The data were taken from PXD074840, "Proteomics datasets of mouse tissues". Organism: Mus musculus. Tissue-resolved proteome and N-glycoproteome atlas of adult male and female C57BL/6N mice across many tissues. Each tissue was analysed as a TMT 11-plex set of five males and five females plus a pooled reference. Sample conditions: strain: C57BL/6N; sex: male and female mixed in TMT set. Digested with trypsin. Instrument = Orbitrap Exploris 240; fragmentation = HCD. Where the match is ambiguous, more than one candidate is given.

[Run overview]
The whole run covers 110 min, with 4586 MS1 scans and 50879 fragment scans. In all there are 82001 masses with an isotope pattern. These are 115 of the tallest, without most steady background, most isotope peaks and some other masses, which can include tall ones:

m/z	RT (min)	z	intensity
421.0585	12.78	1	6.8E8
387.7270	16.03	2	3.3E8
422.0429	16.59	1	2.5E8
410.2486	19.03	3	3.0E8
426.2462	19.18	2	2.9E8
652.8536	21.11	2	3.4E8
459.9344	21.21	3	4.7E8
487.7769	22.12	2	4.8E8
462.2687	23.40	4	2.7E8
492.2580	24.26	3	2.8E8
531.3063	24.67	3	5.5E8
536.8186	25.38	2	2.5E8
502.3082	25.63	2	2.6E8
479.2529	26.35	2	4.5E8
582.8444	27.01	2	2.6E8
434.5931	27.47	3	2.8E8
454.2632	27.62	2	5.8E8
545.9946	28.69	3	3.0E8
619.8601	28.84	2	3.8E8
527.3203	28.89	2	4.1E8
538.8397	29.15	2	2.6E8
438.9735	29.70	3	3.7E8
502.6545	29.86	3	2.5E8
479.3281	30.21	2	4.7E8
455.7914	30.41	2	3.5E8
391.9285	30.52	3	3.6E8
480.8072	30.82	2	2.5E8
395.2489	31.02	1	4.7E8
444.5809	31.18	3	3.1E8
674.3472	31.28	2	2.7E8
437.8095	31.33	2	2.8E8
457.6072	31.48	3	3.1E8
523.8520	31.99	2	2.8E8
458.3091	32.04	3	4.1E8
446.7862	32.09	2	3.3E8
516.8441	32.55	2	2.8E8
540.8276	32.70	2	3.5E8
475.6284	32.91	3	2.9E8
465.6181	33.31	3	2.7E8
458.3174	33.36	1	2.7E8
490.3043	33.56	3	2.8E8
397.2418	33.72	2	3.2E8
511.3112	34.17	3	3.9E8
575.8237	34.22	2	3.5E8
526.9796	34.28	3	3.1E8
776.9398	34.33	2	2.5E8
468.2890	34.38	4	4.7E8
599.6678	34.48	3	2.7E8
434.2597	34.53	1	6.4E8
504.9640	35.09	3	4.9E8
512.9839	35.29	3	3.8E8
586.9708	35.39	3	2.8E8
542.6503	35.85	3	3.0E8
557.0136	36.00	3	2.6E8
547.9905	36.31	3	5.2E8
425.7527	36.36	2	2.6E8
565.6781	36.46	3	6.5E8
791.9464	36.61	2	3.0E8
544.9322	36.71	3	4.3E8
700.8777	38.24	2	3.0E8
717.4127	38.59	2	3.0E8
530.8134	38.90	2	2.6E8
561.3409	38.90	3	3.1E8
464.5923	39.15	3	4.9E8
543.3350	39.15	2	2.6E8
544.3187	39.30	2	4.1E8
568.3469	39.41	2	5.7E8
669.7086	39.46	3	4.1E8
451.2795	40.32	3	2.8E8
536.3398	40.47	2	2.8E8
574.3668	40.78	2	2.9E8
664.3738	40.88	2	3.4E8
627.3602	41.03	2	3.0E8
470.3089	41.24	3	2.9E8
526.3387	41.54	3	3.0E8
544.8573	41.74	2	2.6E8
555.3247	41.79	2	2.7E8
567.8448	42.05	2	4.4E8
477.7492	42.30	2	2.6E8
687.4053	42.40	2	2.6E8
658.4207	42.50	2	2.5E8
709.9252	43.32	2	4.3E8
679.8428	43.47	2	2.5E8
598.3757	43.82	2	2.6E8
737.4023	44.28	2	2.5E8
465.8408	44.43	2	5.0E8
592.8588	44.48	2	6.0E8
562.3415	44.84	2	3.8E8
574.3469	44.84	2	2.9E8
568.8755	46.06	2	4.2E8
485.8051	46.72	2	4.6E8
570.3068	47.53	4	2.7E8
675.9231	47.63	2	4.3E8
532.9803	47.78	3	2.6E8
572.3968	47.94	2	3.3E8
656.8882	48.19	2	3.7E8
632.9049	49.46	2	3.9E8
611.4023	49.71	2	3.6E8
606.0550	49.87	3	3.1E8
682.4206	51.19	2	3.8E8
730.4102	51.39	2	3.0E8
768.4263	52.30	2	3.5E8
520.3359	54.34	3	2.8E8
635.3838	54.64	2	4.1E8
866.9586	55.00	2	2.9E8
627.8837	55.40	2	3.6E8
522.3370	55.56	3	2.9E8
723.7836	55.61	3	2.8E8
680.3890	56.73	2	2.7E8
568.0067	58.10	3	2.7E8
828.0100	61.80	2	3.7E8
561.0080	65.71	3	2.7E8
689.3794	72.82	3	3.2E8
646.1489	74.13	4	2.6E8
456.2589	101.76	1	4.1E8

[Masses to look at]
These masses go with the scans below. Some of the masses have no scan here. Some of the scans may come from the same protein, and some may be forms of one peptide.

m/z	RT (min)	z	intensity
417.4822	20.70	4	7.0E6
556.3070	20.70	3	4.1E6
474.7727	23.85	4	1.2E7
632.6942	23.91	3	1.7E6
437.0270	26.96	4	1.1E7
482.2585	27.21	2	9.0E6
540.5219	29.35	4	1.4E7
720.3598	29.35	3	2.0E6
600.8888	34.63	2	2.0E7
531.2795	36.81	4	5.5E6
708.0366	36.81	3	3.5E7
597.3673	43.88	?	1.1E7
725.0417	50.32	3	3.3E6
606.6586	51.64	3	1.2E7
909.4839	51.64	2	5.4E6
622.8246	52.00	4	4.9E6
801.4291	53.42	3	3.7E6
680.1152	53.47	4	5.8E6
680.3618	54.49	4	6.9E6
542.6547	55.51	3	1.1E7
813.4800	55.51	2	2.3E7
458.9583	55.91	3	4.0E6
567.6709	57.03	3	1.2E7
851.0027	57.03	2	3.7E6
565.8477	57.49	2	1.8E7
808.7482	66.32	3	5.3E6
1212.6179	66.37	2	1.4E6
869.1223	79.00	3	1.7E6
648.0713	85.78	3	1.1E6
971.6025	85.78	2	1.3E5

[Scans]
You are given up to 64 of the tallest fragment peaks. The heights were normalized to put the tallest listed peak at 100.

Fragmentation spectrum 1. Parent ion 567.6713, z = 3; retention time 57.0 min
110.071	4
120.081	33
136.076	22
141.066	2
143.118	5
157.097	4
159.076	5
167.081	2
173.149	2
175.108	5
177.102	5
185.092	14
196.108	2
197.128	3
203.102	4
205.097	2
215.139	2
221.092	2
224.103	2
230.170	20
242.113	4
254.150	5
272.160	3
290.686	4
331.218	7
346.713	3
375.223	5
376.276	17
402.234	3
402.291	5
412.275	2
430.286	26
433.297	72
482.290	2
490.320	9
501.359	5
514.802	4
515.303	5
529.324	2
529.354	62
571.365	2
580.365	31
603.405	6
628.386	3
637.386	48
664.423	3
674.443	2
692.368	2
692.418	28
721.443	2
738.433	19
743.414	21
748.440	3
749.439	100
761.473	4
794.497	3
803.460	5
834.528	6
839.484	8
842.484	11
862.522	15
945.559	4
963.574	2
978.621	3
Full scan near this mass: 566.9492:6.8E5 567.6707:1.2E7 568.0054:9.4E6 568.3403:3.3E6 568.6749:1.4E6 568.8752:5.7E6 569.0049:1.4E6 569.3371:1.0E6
Matched peaks: 376.28 is y1 +K[TMT6plex]; 433.30 is y2 +G; 580.37 is y3 +F; 290.69 is y3 2+; 637.39 is y4 +G; 738.43 is y5 +T; 839.48 is y6 +T; 331.22 is b1 +[TMT6plex]-T; 430.29 is b2 +V; 529.35 is b3 +V; 692.42 is b4 +Y; 749.44 is b5 +G; 862.52 is b6 +I; 963.57 is b7 +T; 412.28 is b2-H2O; 945.56 is b7-H2O; 402.29 is a2; 501.36 is a3; 664.42 is a4; 721.44 is a5; 834.53 is a6; 141.07 is int. TG-H2O; 159.08 is int. TG; 175.11 is int. TT-CO; 177.10 is int. GF-CO; 185.09 is int. TT-H2O; 197.13 is int. IT-H2O; 203.10 is int. TT; 205.10 is int. GF; 215.14 is int. IT; 221.09 is int. YG; 254.15 is int. GIT-H2O; 272.16 is int. GIT; 120.08 is imm. F; 136.08 is imm. Y; 230.17 is tag ion
Match: [TMT6plex]-TVVYGITTGFGK[TMT6plex] (prob. 99%)
Protein: Histidine ammonia-lyase (Hal, P35492)

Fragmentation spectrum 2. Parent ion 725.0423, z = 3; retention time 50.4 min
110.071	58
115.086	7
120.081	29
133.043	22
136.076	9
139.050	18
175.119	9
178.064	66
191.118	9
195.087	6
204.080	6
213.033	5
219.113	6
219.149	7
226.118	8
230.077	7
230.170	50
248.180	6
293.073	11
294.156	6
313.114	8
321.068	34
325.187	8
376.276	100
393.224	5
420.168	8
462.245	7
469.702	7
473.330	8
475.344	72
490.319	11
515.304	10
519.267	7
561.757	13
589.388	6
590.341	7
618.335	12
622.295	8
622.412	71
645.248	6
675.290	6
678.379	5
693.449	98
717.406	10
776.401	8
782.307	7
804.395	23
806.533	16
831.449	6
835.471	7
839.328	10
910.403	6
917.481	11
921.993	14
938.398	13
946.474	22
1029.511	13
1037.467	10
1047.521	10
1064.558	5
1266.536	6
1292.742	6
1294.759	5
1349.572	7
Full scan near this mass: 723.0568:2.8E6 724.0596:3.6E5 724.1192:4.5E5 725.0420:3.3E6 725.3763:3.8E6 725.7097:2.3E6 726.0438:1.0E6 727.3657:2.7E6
Matched peaks: 376.28 is y1 +K[TMT6plex]; 475.34 is y2 +V; 622.41 is y3 +F; 693.45 is y4 +A; 806.53 is y5 +I; 321.07 is b2 +C[Carbamidomethyl]C[Carbamidomethyl]; 645.25 is b5 +PQV; 782.31 is b6 +H; 839.33 is b7 +G; 420.17 is b7 2+; 938.40 is b8 +V; 469.70 is b8 2+; 1037.47 is b9 +V; 1266.54 is b11 +ND; 1349.57 is b12-H2O; 675.29 is b12-H2O 2+; 133.04 is a1; 293.07 is a2; 910.40 is a8; 191.12 is int. AF-CO; 195.09 is int. HG; 219.11 is int. AF; 226.12 is int. PQ; 230.08 is int. ND; 294.16 is int. VHG; 325.19 is int. PQV; 393.22 is int. VHGV; 462.25 is int. PQVH; 519.27 is int. PQVHG; 618.34 is int. PQVHGV; 110.07 is imm. H; 120.08 is imm. F; 230.17 is tag ion
Match: C[Carbamidomethyl]C[Carbamidomethyl]PQVHGVVNDTIAFVK[TMT6plex] (prob. 99%)
Protein: Histidine ammonia-lyase (Hal, P35492)

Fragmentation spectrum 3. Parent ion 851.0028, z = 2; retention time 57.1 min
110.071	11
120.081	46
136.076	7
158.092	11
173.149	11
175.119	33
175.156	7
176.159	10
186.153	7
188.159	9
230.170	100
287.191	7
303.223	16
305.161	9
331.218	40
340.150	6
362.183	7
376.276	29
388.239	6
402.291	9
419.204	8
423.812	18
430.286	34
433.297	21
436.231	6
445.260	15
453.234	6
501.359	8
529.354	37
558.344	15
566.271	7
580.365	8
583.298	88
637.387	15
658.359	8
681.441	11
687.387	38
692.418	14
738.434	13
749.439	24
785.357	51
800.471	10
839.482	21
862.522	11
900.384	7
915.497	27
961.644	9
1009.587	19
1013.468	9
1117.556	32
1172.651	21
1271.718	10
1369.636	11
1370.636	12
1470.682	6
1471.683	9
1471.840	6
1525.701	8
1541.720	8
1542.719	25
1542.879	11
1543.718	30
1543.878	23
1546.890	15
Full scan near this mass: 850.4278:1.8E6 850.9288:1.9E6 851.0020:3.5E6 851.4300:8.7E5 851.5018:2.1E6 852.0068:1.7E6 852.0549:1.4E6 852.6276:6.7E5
The same neutral mass as scan 1, in a different charge state and at about the same time. The peaks in common include scan 1's b5, b6, y1, y2, y3, y4, y5 and y6.
Matched peaks: 376.28 is y1 +K[TMT6plex]; 433.30 is y2 +G; 580.37 is y3 +F; 637.39 is y4 +G; 738.43 is y5 +T; 839.48 is y6 +T; 1009.59 is y8 +GI; 1172.65 is y9 +Y; 1271.72 is y10 +V; 331.22 is b1 +[TMT6plex]-T; 430.29 is b2 +V; 529.35 is b3 +V; 692.42 is b4 +Y; 749.44 is b5 +G; 862.52 is b6 +I; 303.22 is a1; 402.29 is a2; 501.36 is a3; 120.08 is imm. F; 136.08 is imm. Y; 230.17 is tag ion
Match: [TMT6plex]-TVVYGITTGFGK[TMT6plex] (prob. 99%)
Protein: Histidine ammonia-lyase (Hal, P35492)

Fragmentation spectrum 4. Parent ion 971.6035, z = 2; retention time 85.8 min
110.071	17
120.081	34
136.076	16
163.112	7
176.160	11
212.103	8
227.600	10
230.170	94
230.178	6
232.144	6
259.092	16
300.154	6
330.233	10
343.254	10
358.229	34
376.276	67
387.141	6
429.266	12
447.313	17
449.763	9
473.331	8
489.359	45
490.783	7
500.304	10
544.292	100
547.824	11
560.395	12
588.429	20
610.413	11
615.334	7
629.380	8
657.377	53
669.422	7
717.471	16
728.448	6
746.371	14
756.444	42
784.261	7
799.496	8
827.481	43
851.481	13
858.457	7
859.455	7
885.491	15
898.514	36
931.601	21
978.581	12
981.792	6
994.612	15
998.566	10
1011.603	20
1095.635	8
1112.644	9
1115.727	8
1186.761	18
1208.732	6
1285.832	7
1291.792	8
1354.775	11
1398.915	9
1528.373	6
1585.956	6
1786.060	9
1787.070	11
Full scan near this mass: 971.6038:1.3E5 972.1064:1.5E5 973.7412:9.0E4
Matched peaks: 376.28 is y1 +K[TMT6plex]; 489.36 is y2 +L; 588.43 is y3 +V; 717.47 is y4 +E; 931.60 is y6 +TL; 1115.73 is y8 +AL; 1186.76 is y9 +A; 1285.83 is y10 +V; 1398.92 is y11 +I; 358.23 is b1 +[TMT6plex]-Q; 429.27 is b2 +A; 544.29 is b3 +D; 657.38 is b4 +I; 756.44 is b5 +V; 827.48 is b6 +A; 898.51 is b7 +A; 1011.60 is b8 +L; 1112.64 is b9 +T; 1354.78 is b11 +LE; 330.23 is a1; 629.38 is a4; 728.45 is a5; 300.15 is int. ADI; 230.17 is tag ion
Match: [TMT6plex]-QADIVAALTLEVLK[TMT6plex] (prob. 99%)
Protein: Histidine ammonia-lyase (Hal, P35492)

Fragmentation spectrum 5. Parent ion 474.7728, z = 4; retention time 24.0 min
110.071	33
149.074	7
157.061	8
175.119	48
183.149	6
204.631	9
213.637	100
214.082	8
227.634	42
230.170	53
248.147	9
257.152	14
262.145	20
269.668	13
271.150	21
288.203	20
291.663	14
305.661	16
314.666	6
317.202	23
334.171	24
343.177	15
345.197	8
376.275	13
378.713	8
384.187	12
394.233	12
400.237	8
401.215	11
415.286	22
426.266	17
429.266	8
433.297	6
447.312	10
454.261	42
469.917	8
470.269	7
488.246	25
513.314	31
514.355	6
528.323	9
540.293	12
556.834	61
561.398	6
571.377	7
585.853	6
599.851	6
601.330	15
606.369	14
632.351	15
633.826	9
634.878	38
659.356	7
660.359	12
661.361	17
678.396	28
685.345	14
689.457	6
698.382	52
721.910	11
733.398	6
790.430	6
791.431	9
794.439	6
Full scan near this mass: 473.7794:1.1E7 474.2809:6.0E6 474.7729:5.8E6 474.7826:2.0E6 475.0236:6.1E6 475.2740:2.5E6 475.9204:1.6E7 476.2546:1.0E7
Matched peaks: 175.12 is y1 +R; 401.22 is y3 +PE; 488.25 is y4 +S; 601.33 is y5 +L; 698.38 is y6 +P; 528.32 is y7 2+ +K[TMT6plex]; 556.83 is y8 2+ +G; 606.37 is y9 2+ +V; 634.88 is y10 2+ +G; 678.40 is y11 2+ +S; 721.91 is y12 2+ +S; 317.20 is b1 +[TMT6plex]-S; 454.26 is b2 +H; 227.63 is b2 2+; 271.15 is b3 2+ +S; 314.67 is b4 2+ +S; 685.35 is b5 +G; 343.18 is b5 2+; 599.85 is b8 2+ +VGK[TMT6plex]; 400.24 is b8 3+; 384.19 is y3-NH3; 262.15 is b3-H2O 2+; 305.66 is b4-H2O 2+; 334.17 is b5-H2O 2+; 426.27 is a2; 470.27 is parent-H2O 4+; 415.29 is int. GK[TMT6plex]; 514.36 is int. VGK[TMT6plex]; 571.38 is int. GVGK[TMT6plex]; 110.07 is imm. H; 230.17 is tag ion
Match: [TMT6plex]-SHSSGVGK[TMT6plex]PLSPER (prob. 99%)
Protein: Histidine ammonia-lyase (Hal, P35492)

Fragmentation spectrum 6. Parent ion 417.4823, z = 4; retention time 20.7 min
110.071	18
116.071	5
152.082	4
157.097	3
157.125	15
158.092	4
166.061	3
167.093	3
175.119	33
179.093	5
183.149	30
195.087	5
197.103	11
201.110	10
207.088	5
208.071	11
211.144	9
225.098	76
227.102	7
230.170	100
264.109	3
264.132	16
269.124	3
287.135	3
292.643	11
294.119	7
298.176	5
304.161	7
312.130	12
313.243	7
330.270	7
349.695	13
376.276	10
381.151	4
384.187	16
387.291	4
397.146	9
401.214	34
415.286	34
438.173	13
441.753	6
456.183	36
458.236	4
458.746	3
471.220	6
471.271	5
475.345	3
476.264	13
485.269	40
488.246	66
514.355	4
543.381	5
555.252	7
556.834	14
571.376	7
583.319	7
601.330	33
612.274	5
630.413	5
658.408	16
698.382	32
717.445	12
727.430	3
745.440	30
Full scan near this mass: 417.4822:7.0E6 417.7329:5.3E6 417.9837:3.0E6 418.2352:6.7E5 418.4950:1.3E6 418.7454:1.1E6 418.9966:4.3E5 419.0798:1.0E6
Against scan 5, this peptide measures about 229.16 Da lighter. Shared peaks include scan 5's y1, y3, y4, y5, y6 and y8 2+. Shifted by that mass, divided by the ion's charge: that scan's b2 to 225.10, b5 to 456.18, b8 2+ to 485.27.
Matched peaks: 175.12 is y1 +R; 304.16 is y2 +E; 401.21 is y3 +P; 201.11 is y3 2+; 488.25 is y4 +S; 601.33 is y5 +L; 698.38 is y6 +P; 349.70 is y6 2+; 556.83 is y8 2+ +GK[TMT6plex]; 225.10 is b2 +SH; 312.13 is b3 +S; 456.18 is b5 +SG; 555.25 is b6 +V; 612.27 is b7 +G; 485.27 is b8 2+ +K[TMT6plex]; 158.09 is y1-NH3; 287.14 is y2-NH3; 384.19 is y3-NH3; 471.22 is y4-NH3; 583.32 is y5-H2O; 207.09 is b2-H2O; 294.12 is b3-H2O; 381.15 is b4-H2O; 438.17 is b5-H2O; 269.12 is b6-H2O 2+; 476.26 is b8-H2O 2+; 197.10 is a2; 157.10 is int. GV; 183.15 is int. PL-CO; 211.14 is int. PL; 227.10 is int. PE; 298.18 is int. PLS; 387.29 is int. GK[TMT6plex]-CO; 415.29 is int. GK[TMT6plex]; 514.36 is int. VGK[TMT6plex]; 571.38 is int. GVGK[TMT6plex]; 110.07 is imm. H; 230.17 is tag ion
Match: SHSSGVGK[TMT6plex]PLSPER (prob. 99%)
Protein: Histidine ammonia-lyase (Hal, P35492)

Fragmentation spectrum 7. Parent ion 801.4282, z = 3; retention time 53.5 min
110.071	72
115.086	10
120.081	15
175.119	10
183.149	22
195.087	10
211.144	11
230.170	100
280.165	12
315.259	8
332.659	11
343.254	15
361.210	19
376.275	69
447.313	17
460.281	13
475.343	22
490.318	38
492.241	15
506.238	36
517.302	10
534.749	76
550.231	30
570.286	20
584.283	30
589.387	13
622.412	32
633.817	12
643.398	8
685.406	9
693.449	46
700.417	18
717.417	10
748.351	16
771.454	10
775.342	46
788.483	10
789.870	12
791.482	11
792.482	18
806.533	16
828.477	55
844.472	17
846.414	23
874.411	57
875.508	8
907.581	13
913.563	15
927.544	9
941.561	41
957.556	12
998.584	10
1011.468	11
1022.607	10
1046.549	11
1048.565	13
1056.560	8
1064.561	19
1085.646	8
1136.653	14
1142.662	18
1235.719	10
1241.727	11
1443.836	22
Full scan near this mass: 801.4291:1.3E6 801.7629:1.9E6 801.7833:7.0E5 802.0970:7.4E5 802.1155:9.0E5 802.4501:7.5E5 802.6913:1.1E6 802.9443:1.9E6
Relative to scan 2, the neutral mass is about 229.16 Da heavier. The peaks in common include that scan's y1, y2, y3, y4 and y5. Shifted by that mass, divided by the ion's charge: that scan's b2 to 550.23, b5 to 874.41, b6 to 1011.47, b7 2+ to 534.75, b8 2+ to 584.28.
Matched peaks: 376.28 is y1 +K[TMT6plex]; 475.34 is y2 +V; 622.41 is y3 +F; 693.45 is y4 +A; 806.53 is y5 +I; 907.58 is y6 +T; 1022.61 is y7 +D; 1136.65 is y8 +N; 1235.72 is y9 +V; 550.23 is b2 +[TMT6plex]-C[Carbamidomethyl]C[Carbamidomethyl]; 775.34 is b4 +PQ; 874.41 is b5 +V; 1011.47 is b6 +H; 506.24 is b6 2+; 534.75 is b7 2+ +G; 584.28 is b8 2+ +V; 633.82 is b9 2+ +V; 748.35 is b11 2+ +ND; 789.87 is b12-H2O 2+; 846.41 is b13-H2O 2+; 195.09 is int. HG; 110.07 is imm. H; 120.08 is imm. F; 230.17 is tag ion
Match: [TMT6plex]-C[Carbamidomethyl]C[Carbamidomethyl]PQVHGVVNDTIAFVK[TMT6plex] (prob. 99%)
Protein: Histidine ammonia-lyase (Hal, P35492)

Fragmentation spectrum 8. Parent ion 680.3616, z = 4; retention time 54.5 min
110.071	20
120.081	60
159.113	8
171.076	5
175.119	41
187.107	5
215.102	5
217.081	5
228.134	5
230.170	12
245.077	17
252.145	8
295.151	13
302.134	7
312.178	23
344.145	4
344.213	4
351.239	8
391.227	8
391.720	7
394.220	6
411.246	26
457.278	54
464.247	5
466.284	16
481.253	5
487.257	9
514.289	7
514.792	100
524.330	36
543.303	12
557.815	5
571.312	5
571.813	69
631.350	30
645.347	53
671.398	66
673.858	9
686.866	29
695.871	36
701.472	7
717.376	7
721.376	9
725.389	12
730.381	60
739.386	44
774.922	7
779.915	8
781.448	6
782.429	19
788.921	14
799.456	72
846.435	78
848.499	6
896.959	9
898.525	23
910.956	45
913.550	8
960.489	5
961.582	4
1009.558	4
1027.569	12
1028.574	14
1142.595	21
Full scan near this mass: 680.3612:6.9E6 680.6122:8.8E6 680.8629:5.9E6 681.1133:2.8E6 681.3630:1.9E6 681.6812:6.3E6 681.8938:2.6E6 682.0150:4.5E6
Matched peaks: 175.12 is y1 +R; 312.18 is y2 +H; 411.25 is y3 +V; 524.33 is y4 +L; 671.40 is y5 +F; 799.46 is y6 +Q; 898.53 is y7 +V; 1027.57 is y8 +E; 514.29 is y8 2+; 1142.60 is y9 +D; 344.21 is b1 +[TMT6plex]-N; 701.47 is b2 +K[TMT6plex]; 351.24 is b2 2+; 913.55 is b4 +PD; 457.28 is b4 2+; 1028.57 is b5 +N[Deamidated]; 514.79 is b5 2+; 543.30 is b6 2+ +G; 571.81 is b7 2+ +G; 645.35 is b8 2+ +F; 695.87 is b9 2+ +T; 739.39 is b10 2+ +S; 788.92 is b11 2+ +V; 846.44 is b12 2+ +D; 910.96 is b13 2+ +E; 960.49 is b14 2+ +V; 295.15 is y2-NH3; 394.22 is y3-NH3; 782.43 is y6-NH3; 391.72 is y6-NH3 2+; 1009.56 is y8-H2O; 686.87 is b9-H2O 2+; 730.38 is b10-H2O 2+; 779.92 is b11-H2O 2+; 159.11 is int. SV-CO; 187.11 is int. SV; 215.10 is int. VD; 217.08 is int. DE-CO; 228.13 is int. VQ; 245.08 is int. DE; 302.13 is int. SVD; 344.15 is int. VDE; 110.07 is imm. H; 120.08 is imm. F; 230.17 is tag ion
Match: [TMT6plex]-NK[TMT6plex]PDN[Deamidated]GGFTSVDEVQFLVHR (prob. 99%)
Protein: Histidine ammonia-lyase (Hal, P35492)

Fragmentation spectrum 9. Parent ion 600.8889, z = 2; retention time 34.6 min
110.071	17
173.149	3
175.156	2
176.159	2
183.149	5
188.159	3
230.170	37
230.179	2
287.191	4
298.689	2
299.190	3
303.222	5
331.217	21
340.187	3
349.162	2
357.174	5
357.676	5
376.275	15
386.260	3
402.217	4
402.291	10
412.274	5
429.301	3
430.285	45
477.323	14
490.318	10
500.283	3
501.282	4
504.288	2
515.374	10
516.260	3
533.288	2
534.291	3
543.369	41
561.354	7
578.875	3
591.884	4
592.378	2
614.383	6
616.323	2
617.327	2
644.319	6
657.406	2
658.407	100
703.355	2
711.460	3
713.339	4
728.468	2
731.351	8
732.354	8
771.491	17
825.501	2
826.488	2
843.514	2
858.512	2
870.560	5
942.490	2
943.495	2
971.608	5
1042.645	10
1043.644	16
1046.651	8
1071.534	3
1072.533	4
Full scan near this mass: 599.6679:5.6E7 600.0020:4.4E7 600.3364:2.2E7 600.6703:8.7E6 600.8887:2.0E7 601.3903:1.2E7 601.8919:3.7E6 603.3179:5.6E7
Matched peaks: 376.28 is y1 +K[TMT6plex]; 490.32 is y2 +N; 561.35 is y3 +A; 658.41 is y4 +P; 771.49 is y5 +I; 870.56 is y6 +V; 331.22 is b1 +[TMT6plex]-T; 430.29 is b2 +V; 543.37 is b3 +I; 711.46 is b5 +PA; 825.50 is b6 +N; 412.27 is b2-H2O; 303.22 is a1; 402.29 is a2; 515.37 is a3; 591.88 is parent-H2O 2+; 592.38 is parent-NH3 2+; 230.17 is tag ion
Match: [TMT6plex]-TVIPANK[TMT6plex] (prob. 99%)
Protein: Histidine ammonia-lyase (Hal, P35492)
Likely also present: [TMT6plex]-GDNQSPIELHTK[TMT6plex] [z=3] - 402.22 is b2; 477.32 is y2; 516.26 is b3; 614.38 is y3; 644.32 is b4; 731.35 is b5

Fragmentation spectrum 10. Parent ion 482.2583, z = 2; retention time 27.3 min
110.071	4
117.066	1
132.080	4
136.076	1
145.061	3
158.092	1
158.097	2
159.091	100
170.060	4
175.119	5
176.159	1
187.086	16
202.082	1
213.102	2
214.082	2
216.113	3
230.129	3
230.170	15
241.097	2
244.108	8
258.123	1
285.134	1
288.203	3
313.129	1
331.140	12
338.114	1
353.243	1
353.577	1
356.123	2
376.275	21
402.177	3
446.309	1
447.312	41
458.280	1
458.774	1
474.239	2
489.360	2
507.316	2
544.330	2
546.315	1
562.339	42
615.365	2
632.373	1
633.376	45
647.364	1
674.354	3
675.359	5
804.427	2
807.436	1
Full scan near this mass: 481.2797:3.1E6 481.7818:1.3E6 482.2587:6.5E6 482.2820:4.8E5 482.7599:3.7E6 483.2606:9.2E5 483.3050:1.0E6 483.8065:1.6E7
Matched peaks: 376.28 is y1 +K[TMT6plex]; 447.31 is y2 +A; 562.34 is y3 +D; 633.38 is y4 +A; 145.06 is b2 +SG; 331.14 is b3 +W; 402.18 is b4 +A; 544.33 is y3-H2O; 615.37 is y4-H2O; 313.13 is b3-H2O; 117.07 is a2; 216.11 is int. GW-CO; 230.13 is int. WA-CO; 244.11 is int. GW; 258.12 is int. WA; 159.09 is imm. W; 230.17 is tag ion
Match: SGWADAK[TMT6plex] (prob. 95%)
Protein: Histidine ammonia-lyase (Hal, P35492)

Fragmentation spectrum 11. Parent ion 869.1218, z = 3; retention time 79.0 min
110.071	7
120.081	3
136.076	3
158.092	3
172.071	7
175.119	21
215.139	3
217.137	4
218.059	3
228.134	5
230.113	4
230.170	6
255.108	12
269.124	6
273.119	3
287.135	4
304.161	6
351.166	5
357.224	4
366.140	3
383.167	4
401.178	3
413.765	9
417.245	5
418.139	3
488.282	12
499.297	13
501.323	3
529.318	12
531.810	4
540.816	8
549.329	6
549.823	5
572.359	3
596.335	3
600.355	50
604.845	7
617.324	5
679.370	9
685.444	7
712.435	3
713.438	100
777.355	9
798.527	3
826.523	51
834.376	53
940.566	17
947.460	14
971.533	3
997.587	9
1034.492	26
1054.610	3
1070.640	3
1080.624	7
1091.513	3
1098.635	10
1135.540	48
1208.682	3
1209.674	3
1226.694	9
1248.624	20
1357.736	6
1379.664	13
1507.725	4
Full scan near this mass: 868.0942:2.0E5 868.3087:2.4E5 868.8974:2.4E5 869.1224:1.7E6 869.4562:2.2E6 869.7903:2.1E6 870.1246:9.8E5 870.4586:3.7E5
Matched peaks: 175.12 is y1 +R; 304.16 is y2 +E; 417.25 is y3 +L; 488.28 is y4 +A; 617.32 is y5 +E; 777.36 is y6 +C[Carbamidomethyl]; 834.38 is y7 +G; 947.46 is y8 +L; 1034.49 is y9 +S; 1135.54 is y10 +T; 1248.62 is y11 +I; 1379.66 is y12 +M; 1507.73 is y13 +Q; 529.32 is b3 +[TMT6plex]-EGL; 600.36 is b4 +A; 713.44 is b5 +L; 826.52 is b6 +I; 940.57 is b7 +N; 997.59 is b8 +G; 1098.64 is b9 +T; 1226.69 is b10 +Q; 1357.74 is b11 +M; 158.09 is y1-NH3; 287.14 is y2-NH3; 1080.62 is b9-H2O; 1208.68 is b10-H2O; 1209.67 is b10-NH3; 501.32 is a3; 572.36 is a4; 685.44 is a5; 798.53 is a6; 1070.64 is a9; 172.07 is int. NG; 215.14 is int. IT; 218.06 is int. GC[Carbamidomethyl]; 228.13 is int. IN; 230.11 is int. TQ; 255.11 is int. NGT-H2O; 273.12 is int. NGT; 401.18 is int. NGTQ; 418.14 is int. GC[Carbamidomethyl]EA; 230.17 is tag ion
Match: [TMT6plex]-EGLALINGTQMITSLGC[Carbamidomethyl]EALER (prob. 99%)
Protein: Histidine ammonia-lyase (Hal, P35492)

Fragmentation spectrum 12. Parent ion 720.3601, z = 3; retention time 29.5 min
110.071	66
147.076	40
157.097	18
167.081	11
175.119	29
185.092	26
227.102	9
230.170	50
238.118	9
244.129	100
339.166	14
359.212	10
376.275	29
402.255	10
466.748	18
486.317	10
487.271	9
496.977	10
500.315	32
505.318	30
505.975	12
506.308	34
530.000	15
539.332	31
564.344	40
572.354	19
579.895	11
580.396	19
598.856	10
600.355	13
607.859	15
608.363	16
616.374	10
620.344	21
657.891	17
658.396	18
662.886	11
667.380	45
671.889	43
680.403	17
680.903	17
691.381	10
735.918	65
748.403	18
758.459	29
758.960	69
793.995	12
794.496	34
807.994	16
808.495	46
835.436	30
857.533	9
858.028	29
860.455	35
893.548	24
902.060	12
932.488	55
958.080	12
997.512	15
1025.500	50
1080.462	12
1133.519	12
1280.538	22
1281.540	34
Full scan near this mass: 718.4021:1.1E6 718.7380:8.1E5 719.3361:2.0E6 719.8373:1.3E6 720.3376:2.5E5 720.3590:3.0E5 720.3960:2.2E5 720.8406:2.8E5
Matched peaks: 175.12 is y1 +R; 1025.50 is y9; 658.40 is b4; 860.46 is b6 +SD; 997.51 is b7 +H; 110.07 is imm. H; 230.17 is tag ion
Match: [TMT6plex]-SLLDSDHHPSEIAESHR (prob. 90%)
Protein: Histidine ammonia-lyase (Hal, P35492)

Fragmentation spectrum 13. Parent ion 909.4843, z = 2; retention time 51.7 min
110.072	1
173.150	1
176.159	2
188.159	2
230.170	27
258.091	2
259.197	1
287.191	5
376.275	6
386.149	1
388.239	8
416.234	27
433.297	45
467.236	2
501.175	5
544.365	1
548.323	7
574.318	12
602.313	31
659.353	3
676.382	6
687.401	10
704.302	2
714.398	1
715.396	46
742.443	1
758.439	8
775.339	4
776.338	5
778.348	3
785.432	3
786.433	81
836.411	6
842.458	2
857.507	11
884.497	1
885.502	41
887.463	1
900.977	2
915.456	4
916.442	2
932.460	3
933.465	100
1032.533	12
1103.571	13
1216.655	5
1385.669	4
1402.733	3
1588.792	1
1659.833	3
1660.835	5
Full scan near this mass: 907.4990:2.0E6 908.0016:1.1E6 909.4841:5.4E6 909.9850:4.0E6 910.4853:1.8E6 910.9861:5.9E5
Matched peaks: 376.28 is y1 +K[TMT6plex]; 433.30 is y2 +G; 548.32 is y3 +D; 676.38 is y4 +Q; 836.41 is y5 +C[Carbamidomethyl]; 933.47 is y6 +P; 467.24 is y6 2+; 1032.53 is y7 +V; 1103.57 is y8 +A; 1216.66 is y9 +L; 1402.73 is y10 +W; 287.19 is b1 +[TMT6plex]-G; 416.23 is b2 +E; 602.31 is b3 +W; 715.40 is b4 +L; 786.43 is b5 +A; 885.50 is b6 +V; 1385.67 is b10; 659.35 is y4-NH3; 915.46 is y6-H2O; 916.44 is y6-NH3; 259.20 is a1; 388.24 is a2; 574.32 is a3; 687.40 is a4; 758.44 is a5; 857.51 is a6; 900.98 is parent-NH3 2+; 258.09 is int. PC[Carbamidomethyl]; 386.15 is int. PC[Carbamidomethyl]Q; 501.18 is int. PC[Carbamidomethyl]QD; 230.17 is tag ion
Match: [TMT6plex]-GEWLAVPC[Carbamidomethyl]QDGK[TMT6plex] (prob. 99%)
Protein: Histidine ammonia-lyase (Hal, P35492)

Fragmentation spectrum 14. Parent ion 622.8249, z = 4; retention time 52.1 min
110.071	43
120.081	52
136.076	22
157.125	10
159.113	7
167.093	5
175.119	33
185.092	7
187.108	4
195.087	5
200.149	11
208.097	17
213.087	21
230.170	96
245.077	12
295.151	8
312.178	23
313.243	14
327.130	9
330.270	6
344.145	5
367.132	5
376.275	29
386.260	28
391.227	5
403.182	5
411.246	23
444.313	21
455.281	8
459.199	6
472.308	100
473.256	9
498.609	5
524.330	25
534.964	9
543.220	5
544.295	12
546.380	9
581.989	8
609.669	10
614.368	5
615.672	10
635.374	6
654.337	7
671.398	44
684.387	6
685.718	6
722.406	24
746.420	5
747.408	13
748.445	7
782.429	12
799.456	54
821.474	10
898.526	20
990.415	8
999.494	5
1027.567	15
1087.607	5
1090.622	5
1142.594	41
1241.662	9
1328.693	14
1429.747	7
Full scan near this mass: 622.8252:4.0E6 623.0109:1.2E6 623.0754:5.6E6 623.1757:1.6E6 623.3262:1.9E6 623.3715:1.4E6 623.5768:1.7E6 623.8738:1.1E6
Against scan 8, the neutral mass is about 230.15 Da lighter. Recurring here: that scan's y2, y3, y4, y5, y6, y7, y8 and y9.
Matched peaks: 175.12 is y1 +R; 312.18 is y2 +H; 411.25 is y3 +V; 524.33 is y4 +L; 671.40 is y5 +F; 799.46 is y6 +Q; 898.53 is y7 +V; 1027.57 is y8 +E; 1142.59 is y9 +D; 1241.66 is y10 +V; 1328.69 is y11 +S; 1429.75 is y12 +T; 472.31 is b2 +NK[TMT6plex]; 684.39 is b4 +PD; 295.15 is y2-NH3; 782.43 is y6-NH3; 455.28 is b2-NH3; 444.31 is a2; 159.11 is int. SV-CO; 185.09 is int. PD-CO; 187.11 is int. SV; 213.09 is int. PD; 245.08 is int. DE; 327.13 is int. PDN; 344.15 is int. VDE; 403.18 is int. TSVD; 110.07 is imm. H; 120.08 is imm. F; 230.17 is tag ion
Match: NK[TMT6plex]PDNGGFTSVDEVQFLVHR (prob. 99%)
Protein: Histidine ammonia-lyase (Hal, P35492)

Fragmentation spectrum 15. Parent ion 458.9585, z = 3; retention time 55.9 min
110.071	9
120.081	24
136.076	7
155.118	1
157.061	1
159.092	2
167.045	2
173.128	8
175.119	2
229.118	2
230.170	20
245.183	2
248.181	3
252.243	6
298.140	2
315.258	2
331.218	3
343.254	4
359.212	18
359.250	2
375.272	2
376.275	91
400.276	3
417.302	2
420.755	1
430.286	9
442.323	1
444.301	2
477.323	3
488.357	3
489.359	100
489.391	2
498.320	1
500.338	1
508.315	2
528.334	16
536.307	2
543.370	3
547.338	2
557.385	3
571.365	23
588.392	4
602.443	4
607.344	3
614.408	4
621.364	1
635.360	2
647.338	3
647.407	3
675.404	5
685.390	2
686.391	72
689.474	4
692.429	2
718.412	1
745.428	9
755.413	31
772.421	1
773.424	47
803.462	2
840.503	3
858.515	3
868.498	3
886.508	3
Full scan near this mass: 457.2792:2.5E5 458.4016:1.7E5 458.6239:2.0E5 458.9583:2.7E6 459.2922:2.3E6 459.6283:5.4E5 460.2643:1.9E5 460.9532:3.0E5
Matched peaks: 376.28 is y1 +K[TMT6plex]; 489.36 is y2 +I; 245.18 is y2 2+; 602.44 is y3 +I; 689.47 is y4 +S; 359.21 is b1 +[TMT6plex]-E; 571.37 is b3 +VI; 686.39 is b4 +D; 773.42 is b5 +S; 886.51 is b6 +I; 359.25 is y1-NH3; 755.41 is b5-H2O; 868.50 is b6-H2O; 331.22 is a1; 430.29 is a2; 543.37 is a3; 745.43 is a5; 858.52 is a6; 229.12 is int. ID; 230.17 is tag ion
Match: [TMT6plex]-EVIDSIIK[TMT6plex] (prob. 98%)
Protein: Histidine ammonia-lyase (Hal, P35492)

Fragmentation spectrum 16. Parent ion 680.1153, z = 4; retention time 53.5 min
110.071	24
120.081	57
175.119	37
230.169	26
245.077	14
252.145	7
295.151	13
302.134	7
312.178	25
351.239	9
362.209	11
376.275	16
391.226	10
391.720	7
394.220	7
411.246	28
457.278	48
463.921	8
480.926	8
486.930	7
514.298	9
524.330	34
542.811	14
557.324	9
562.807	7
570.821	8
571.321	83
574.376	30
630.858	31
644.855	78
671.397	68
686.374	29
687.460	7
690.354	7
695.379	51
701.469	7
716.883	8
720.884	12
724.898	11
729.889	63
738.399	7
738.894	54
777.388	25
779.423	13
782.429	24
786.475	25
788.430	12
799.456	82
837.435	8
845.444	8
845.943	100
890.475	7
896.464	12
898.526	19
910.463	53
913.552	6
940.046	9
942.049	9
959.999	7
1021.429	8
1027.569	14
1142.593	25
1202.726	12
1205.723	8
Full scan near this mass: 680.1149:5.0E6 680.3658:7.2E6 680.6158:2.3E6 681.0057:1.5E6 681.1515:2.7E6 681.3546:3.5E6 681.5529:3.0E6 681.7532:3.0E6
Against scan 14, the neutral mass is about 229.16 Da heavier. The peaks in common include that scan's y2, y3, y4, y5, y6, y7, y8 and y9. Shifted by that mass: that scan's b2 to 701.47, b4 to 913.55.
Matched peaks: 175.12 is y1 +R; 312.18 is y2 +H; 411.25 is y3 +V; 524.33 is y4 +L; 671.40 is y5 +F; 799.46 is y6 +Q; 898.53 is y7 +V; 1027.57 is y8 +E; 1142.59 is y9 +D; 701.47 is b2 +[TMT6plex]-NK[TMT6plex]; 351.24 is b2 2+; 913.55 is b4 +PD; 457.28 is b4 2+; 514.30 is b5 2+ +N; 542.81 is b6 2+ +G; 571.32 is b7 2+ +G; 644.86 is b8 2+ +F; 695.38 is b9 2+ +T; 738.89 is b10 2+ +S; 788.43 is b11 2+ +V; 845.94 is b12 2+ +D; 910.46 is b13 2+ +E; 960.00 is b14 2+ +V; 295.15 is y2-NH3; 394.22 is y3-NH3; 782.43 is y6-NH3; 391.72 is y6-NH3 2+; 562.81 is b7-NH3 2+; 686.37 is b9-H2O 2+; 729.89 is b10-H2O 2+; 779.42 is b11-H2O 2+; 837.44 is b12-NH3 2+; 245.08 is int. DE; 302.13 is int. SVD; 110.07 is imm. H; 120.08 is imm. F; 230.17 is tag ion
Match: [TMT6plex]-NK[TMT6plex]PDNGGFTSVDEVQFLVHR (prob. 99%)
Protein: Histidine ammonia-lyase (Hal, P35492)

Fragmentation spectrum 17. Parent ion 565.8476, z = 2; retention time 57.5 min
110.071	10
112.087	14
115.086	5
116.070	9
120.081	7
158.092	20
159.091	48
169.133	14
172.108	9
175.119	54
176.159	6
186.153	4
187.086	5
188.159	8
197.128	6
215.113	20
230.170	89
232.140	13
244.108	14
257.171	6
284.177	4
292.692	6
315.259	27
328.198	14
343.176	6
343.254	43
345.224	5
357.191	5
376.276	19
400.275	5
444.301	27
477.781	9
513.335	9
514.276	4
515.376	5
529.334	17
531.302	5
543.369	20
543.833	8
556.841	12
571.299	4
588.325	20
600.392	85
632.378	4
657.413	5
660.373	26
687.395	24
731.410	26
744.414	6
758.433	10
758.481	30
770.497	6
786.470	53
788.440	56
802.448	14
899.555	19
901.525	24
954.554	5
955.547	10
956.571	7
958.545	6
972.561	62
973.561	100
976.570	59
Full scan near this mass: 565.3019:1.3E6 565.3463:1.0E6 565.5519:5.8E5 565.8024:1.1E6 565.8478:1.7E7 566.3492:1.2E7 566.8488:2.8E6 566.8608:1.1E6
Matched peaks: 175.12 is y1 +R; 232.14 is y2 +G; 345.22 is y3 +L; 531.30 is y4 +W; 588.33 is y5 +G; 687.40 is y6 +V; 788.44 is y7 +T; 343.25 is b1 +[TMT6plex]-L; 444.30 is b2 +T; 543.37 is b3 +V; 600.39 is b4 +G; 786.47 is b5 +W; 899.56 is b6 +L; 956.57 is b7 +G; 158.09 is y1-NH3; 215.11 is y2-NH3; 328.20 is y3-NH3; 514.28 is y4-NH3; 571.30 is y5-NH3; 315.26 is a1; 515.38 is a3; 556.84 is parent-H2O 2+; 244.11 is int. GW; 343.18 is int. VGW; 357.19 is int. GWL; 112.09 is imm. R-NH3; 159.09 is imm. W; 230.17 is tag ion
Match: [TMT6plex]-LTVGWLGR (prob. 99%)
Protein: Histidine ammonia-lyase (Hal, P35492)
Likely also present: [TMT6plex]-LWMAAMQQDPVASSHK[TMT6plex] [z=4] - 376.28 is y1; 513.34 is y2; 529.33 is b2; 660.37 is b3; 731.41 is b4; 758.43 is y5; 802.45 is b5; 954.55 is y7

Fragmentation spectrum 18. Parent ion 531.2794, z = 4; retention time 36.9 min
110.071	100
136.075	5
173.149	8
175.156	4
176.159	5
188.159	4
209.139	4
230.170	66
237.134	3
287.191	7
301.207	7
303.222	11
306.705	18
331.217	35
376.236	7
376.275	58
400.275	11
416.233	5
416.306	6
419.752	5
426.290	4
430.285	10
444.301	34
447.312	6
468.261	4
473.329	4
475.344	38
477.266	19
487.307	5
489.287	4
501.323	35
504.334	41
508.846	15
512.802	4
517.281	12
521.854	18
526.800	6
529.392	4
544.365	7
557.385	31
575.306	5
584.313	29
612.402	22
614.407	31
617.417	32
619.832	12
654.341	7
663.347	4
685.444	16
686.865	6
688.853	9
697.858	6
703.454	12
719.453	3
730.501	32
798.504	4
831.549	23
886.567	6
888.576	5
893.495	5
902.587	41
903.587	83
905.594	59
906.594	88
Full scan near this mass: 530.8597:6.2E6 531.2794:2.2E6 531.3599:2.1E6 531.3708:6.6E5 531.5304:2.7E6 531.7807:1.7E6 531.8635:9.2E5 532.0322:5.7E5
Matched peaks: 376.28 is y1 +K[TMT6plex]; 447.31 is y2 +A; 544.37 is y3 +P; 893.50 is y6 +GEY; 287.19 is b1 +[TMT6plex]-G; 416.23 is b2 +E; 517.28 is b3 +T; 430.29 is y2-NH3; 489.29 is a3; 110.07 is imm. H; 136.08 is imm. Y; 230.17 is tag ion
Match: [TMT6plex]-GETISGGNFHGEYPAK[TMT6plex] (prob. 90%)
Protein: Histidine ammonia-lyase (Hal, P35492)

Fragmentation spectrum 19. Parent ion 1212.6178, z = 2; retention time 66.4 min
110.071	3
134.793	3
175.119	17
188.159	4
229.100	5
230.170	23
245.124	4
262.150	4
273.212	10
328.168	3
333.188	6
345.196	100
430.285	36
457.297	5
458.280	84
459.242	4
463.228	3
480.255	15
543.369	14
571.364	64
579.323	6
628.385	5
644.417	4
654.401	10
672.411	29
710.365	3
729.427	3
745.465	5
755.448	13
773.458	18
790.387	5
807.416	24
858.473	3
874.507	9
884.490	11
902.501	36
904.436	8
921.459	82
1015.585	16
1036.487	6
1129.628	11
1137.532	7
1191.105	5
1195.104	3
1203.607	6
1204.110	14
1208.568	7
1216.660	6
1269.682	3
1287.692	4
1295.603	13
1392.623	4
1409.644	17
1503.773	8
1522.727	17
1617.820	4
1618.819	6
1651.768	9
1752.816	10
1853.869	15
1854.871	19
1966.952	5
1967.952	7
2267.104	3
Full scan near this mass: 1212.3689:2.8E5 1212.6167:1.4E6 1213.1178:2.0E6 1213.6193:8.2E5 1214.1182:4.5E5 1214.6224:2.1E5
Matched peaks: 175.12 is y1 +R; 262.15 is y2 +S; 333.19 is y3 +A; 480.26 is y4 +F; 579.32 is y5 +V; 710.37 is y6 +M; 807.42 is y7 +P; 921.46 is y8 +N; 1036.49 is y9 +D; 1137.53 is y10 +T; 1208.57 is y11 +A; 1295.60 is y12 +S; 1409.64 is y13 +N; 1522.73 is y14 +L; 1651.77 is y15 +E; 1752.82 is y16 +T; 1853.87 is y17 +T; 1966.95 is y18 +I; 345.20 is b1 +[TMT6plex]-D; 458.28 is b2 +I; 571.36 is b3 +I; 672.41 is b4 +T; 773.46 is b5 +T; 902.50 is b6 +E; 1015.59 is b7 +L; 1129.63 is b8 +N; 1216.66 is b9 +S; 1287.69 is b10 +A; 1503.77 is b12 +TD; 1617.82 is b13 +N; 245.12 is y2-NH3; 463.23 is y4-NH3; 790.39 is y7-NH3; 904.44 is y8-NH3; 1392.62 is y13-NH3; 654.40 is b4-H2O; 755.45 is b5-H2O; 884.49 is b6-H2O; 1269.68 is b10-H2O; 430.29 is a2; 543.37 is a3; 644.42 is a4; 745.47 is a5; 874.51 is a6; 1203.61 is parent-H2O 2+; 1204.11 is parent-NH3 2+; 229.10 is int. PM; 328.17 is int. PMV; 230.17 is tag ion; 1618.82 is b13 iso1; 1854.87 is y17 iso1; 1967.95 is y18 iso1
Match: [TMT6plex]-DIITTELNSATDNPMVFASR (prob. 99%)
Protein: Histidine ammonia-lyase (Hal, P35492)

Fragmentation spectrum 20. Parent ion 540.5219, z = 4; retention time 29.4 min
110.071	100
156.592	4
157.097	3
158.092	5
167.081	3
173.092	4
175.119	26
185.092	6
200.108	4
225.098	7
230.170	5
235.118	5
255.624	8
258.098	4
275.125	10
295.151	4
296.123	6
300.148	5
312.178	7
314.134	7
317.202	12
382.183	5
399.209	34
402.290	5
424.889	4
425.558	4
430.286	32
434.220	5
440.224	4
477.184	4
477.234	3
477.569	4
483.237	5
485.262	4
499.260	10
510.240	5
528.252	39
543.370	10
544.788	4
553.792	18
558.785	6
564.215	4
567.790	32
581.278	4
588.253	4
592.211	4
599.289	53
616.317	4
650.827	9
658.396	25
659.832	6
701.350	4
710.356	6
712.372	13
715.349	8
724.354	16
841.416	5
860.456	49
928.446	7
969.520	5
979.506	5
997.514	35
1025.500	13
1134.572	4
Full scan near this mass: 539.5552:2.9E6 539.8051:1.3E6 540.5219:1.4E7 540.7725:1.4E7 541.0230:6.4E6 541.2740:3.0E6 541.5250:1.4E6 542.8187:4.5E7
Same neutral mass as scan 12, in a different charge state and at about the same time. Shared peaks include scan 12's b4, b6, b7, y1 and y9.
Matched peaks: 175.12 is y1 +R; 312.18 is y2 +H; 156.59 is y2 2+; 399.21 is y3 +S; 200.11 is y3 2+; 528.25 is y4 +E; 599.29 is y5 +A; 300.15 is y5 2+; 712.37 is y6 +I; 841.42 is y7 +E; 928.45 is y8 +S; 1025.50 is y9 +P; 317.20 is b1 +[TMT6plex]-S; 430.29 is b2 +L; 543.37 is b3 +L; 658.40 is b4 +D; 860.46 is b6 +SD; 997.51 is b7 +H; 499.26 is b7 2+; 1134.57 is b8 +H; 567.79 is b8 2+; 616.32 is b9 2+ +P; 659.83 is b10 2+ +S; 440.22 is b10 3+; 724.35 is b11 2+ +E; 483.24 is b11 3+; 158.09 is y1-NH3; 295.15 is y2-NH3; 382.18 is y3-NH3; 510.24 is y4-H2O; 255.62 is y4-H2O 2+; 581.28 is y5-H2O; 979.51 is b7-H2O; 558.79 is b8-H2O 2+; 650.83 is b10-H2O 2+; 715.35 is b11-H2O 2+; 402.29 is a2; 969.52 is a7; 157.10 is int. PS-CO; 167.08 is int. PS-H2O; 185.09 is int. PS; 225.10 is int. SH; 235.12 is int. HP; 275.13 is int. HH; 296.12 is int. PSE-H2O; 314.13 is int. PSE; 477.18 is int. SDHH; 110.07 is imm. H; 230.17 is tag ion
Match: [TMT6plex]-SLLDSDHHPSEIAESHR (prob. 99%)
Protein: Histidine ammonia-lyase (Hal, P35492)

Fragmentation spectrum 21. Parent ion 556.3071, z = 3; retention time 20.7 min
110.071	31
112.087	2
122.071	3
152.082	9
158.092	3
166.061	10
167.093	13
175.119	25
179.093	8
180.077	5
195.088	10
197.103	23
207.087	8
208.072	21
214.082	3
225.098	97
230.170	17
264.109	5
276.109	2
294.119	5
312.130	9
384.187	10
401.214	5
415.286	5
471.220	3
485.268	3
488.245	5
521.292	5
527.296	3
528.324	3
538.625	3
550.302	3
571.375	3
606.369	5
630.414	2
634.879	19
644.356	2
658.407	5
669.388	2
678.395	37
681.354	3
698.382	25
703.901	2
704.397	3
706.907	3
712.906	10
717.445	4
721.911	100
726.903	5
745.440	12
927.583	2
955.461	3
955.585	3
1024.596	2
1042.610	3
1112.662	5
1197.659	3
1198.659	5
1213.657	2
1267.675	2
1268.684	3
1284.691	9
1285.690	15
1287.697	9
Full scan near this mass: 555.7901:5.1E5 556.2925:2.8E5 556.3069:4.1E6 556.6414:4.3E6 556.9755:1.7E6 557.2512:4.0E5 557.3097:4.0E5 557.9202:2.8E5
Same neutral mass as scan 6, at another charge and at about the same time. Shared peaks include that scan's b2, b3, b8 2+, y1, y3, y4 and y6.
Matched peaks: 175.12 is y1 +R; 401.21 is y3 +PE; 488.25 is y4 +S; 698.38 is y6 +PL; 528.32 is y7 2+ +K[TMT6plex]; 1112.66 is y8 +G; 606.37 is y9 2+ +V; 634.88 is y10 2+ +G; 678.40 is y11 2+ +S; 721.91 is y12 2+ +S; 527.30 is y13 3+ +H; 225.10 is b2 +SH; 312.13 is b3 +S; 485.27 is b8 2+; 158.09 is y1-NH3; 384.19 is y3-NH3; 471.22 is y4-NH3; 681.35 is y6-NH3; 669.39 is y11-H2O 2+; 712.91 is y12-H2O 2+; 207.09 is b2-H2O; 294.12 is b3-H2O; 197.10 is a2; 550.30 is parent-H2O 3+; 415.29 is int. GK[TMT6plex]; 571.38 is int. GVGK[TMT6plex]; 110.07 is imm. H; 112.09 is imm. R-NH3; 230.17 is tag ion
Match: SHSSGVGK[TMT6plex]PLSPER (prob. 99%)
Protein: Histidine ammonia-lyase (Hal, P35492)

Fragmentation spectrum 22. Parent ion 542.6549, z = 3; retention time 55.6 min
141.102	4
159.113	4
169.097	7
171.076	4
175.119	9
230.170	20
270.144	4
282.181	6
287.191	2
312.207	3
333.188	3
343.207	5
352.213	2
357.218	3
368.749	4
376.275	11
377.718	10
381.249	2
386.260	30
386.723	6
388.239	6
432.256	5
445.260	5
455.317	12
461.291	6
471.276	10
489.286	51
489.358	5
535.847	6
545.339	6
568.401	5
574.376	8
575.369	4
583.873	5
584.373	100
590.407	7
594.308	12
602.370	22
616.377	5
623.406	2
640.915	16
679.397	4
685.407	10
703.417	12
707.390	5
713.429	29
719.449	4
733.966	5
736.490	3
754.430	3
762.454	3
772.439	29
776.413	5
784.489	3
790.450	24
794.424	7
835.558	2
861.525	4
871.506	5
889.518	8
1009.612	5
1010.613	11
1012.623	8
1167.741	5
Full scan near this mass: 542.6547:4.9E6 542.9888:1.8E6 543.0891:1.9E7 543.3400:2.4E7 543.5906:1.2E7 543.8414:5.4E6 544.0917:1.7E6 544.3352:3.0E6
Matched peaks: 376.28 is y1 +K[TMT6plex]; 489.36 is y2 +L; 590.41 is y3 +T; 719.45 is y4 +E; 545.34 is y8 2+; 287.19 is b1 +[TMT6plex]-G; 594.31 is b4 +YSG; 707.39 is b5 +I; 794.42 is b6 +S; 776.41 is b6-H2O; 679.40 is a5; 230.17 is tag ion
Match: [TMT6plex]-GYSGISLETLK[TMT6plex] (prob. 90%)
Protein: Histidine ammonia-lyase (Hal, P35492)
Likely also present: [TMT6plex]-GTTITSVLPK[TMT6plex]PALVASR [z=4] - 175.12 is y1; 333.19 is y3; 388.24 is b2; 432.26 is y4; 489.29 is b3; 602.37 is b4; 616.38 is y6; 703.42 is b5; 713.43 is y7; 790.45 is b6; 889.52 is b7; 1167.74 is y9

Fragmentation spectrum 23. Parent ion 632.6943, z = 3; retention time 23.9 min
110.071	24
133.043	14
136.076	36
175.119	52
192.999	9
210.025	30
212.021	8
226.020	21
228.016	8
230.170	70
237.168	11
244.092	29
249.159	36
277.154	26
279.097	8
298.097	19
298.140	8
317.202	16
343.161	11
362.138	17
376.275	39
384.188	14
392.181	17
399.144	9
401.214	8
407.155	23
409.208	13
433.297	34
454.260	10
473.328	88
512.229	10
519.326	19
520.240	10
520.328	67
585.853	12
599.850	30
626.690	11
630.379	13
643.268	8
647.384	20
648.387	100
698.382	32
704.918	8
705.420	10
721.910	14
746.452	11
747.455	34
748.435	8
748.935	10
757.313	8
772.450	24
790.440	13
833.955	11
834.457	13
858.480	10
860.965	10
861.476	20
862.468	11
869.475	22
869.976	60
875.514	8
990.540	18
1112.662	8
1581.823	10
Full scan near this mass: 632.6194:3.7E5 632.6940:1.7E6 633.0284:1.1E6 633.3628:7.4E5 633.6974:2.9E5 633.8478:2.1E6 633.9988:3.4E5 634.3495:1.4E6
Same neutral mass as scan 5, at another charge and at about the same time. Recurring here: that scan's b1, b2, b8 2+, y1, y3, y6 and y12 2+.
Matched peaks: 175.12 is y1 +R; 401.21 is y3 +PE; 698.38 is y6 +PLS; 1112.66 is y8 +GK[TMT6plex]; 721.91 is y12 2+; 790.44 is y13 2+ +H; 317.20 is b1 +[TMT6plex]-S; 454.26 is b2 +H; 599.85 is b8 2+; 704.92 is b10 2+ +PL; 748.44 is b11 2+ +S; 861.48 is b13 2+ +PE; 384.19 is y3-NH3; 626.69 is parent-H2O 3+; 110.07 is imm. H; 230.17 is tag ion; 705.42 is b10 2+ iso1; 748.94 is b11 2+ iso1
Match: [TMT6plex]-SHSSGVGK[TMT6plex]PLSPER (prob. 99%)
Protein: Histidine ammonia-lyase (Hal, P35492)

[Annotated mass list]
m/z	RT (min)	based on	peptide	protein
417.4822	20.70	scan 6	SHSSGVGK[TMT6plex]PLSPER	Hal
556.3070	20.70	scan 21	SHSSGVGK[TMT6plex]PLSPER	Hal
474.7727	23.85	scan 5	[TMT6plex]-SHSSGVGK[TMT6plex]PLSPER	Hal
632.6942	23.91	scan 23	[TMT6plex]-SHSSGVGK[TMT6plex]PLSPER	Hal
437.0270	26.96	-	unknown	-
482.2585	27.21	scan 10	SGWADAK[TMT6plex]	Hal
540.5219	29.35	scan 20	[TMT6plex]-SLLDSDHHPSEIAESHR	Hal
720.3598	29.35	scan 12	[TMT6plex]-SLLDSDHHPSEIAESHR	Hal
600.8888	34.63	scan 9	[TMT6plex]-TVIPANK[TMT6plex]	Hal
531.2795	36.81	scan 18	[TMT6plex]-GETISGGNFHGEYPAK[TMT6plex]	Hal
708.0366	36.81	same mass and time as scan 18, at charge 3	[TMT6plex]-GETISGGNFHGEYPAK[TMT6plex]	Hal
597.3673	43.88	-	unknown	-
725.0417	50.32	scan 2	C[Carbamidomethyl]C[Carbamidomethyl]PQVHGVVNDTIAFVK[TMT6plex]	Hal
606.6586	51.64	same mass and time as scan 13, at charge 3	[TMT6plex]-GEWLAVPC[Carbamidomethyl]QDGK[TMT6plex]	Hal
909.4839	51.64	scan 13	[TMT6plex]-GEWLAVPC[Carbamidomethyl]QDGK[TMT6plex]	Hal
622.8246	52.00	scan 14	NK[TMT6plex]PDNGGFTSVDEVQFLVHR	Hal
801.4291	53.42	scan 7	[TMT6plex]-C[Carbamidomethyl]C[Carbamidomethyl]PQVHGVVNDTIAFVK[TMT6plex]	Hal
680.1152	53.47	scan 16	[TMT6plex]-NK[TMT6plex]PDNGGFTSVDEVQFLVHR	Hal
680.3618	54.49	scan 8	[TMT6plex]-NK[TMT6plex]PDN[Deamidated]GGFTSVDEVQFLVHR	Hal
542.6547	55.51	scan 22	[TMT6plex]-GYSGISLETLK[TMT6plex]	Hal
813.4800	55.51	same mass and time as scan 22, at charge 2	[TMT6plex]-GYSGISLETLK[TMT6plex]	Hal
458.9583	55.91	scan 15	[TMT6plex]-EVIDSIIK[TMT6plex]	Hal
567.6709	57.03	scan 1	[TMT6plex]-TVVYGITTGFGK[TMT6plex]	Hal
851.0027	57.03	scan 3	[TMT6plex]-TVVYGITTGFGK[TMT6plex]	Hal
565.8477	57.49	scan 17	[TMT6plex]-LTVGWLGR	Hal
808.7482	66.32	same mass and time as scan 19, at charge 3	[TMT6plex]-DIITTELNSATDNPMVFASR	Hal
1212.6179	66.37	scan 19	[TMT6plex]-DIITTELNSATDNPMVFASR	Hal
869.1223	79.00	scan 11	[TMT6plex]-EGLALINGTQMITSLGC[Carbamidomethyl]EALER	Hal
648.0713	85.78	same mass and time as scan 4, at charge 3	[TMT6plex]-QADIVAALTLEVLK[TMT6plex]	Hal
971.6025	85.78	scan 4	[TMT6plex]-QADIVAALTLEVLK[TMT6plex]	Hal

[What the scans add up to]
- Scans 1, 2, 3, 4, 5, 6, 7, 8, 9, 10, 11, 12, 13, 14, 15, 16, 17, 18, 19, 20, 21, 22 and 23: 15 peptides of Histidine ammonia-lyase (Hal, P35492). These scans cover residues 10-29, 38-57, 151-158, 161-172, 176-182, 193-206, 221-231, 278-284, 301-322, 329-342, 370-386 and 399-451 of its 657 residues.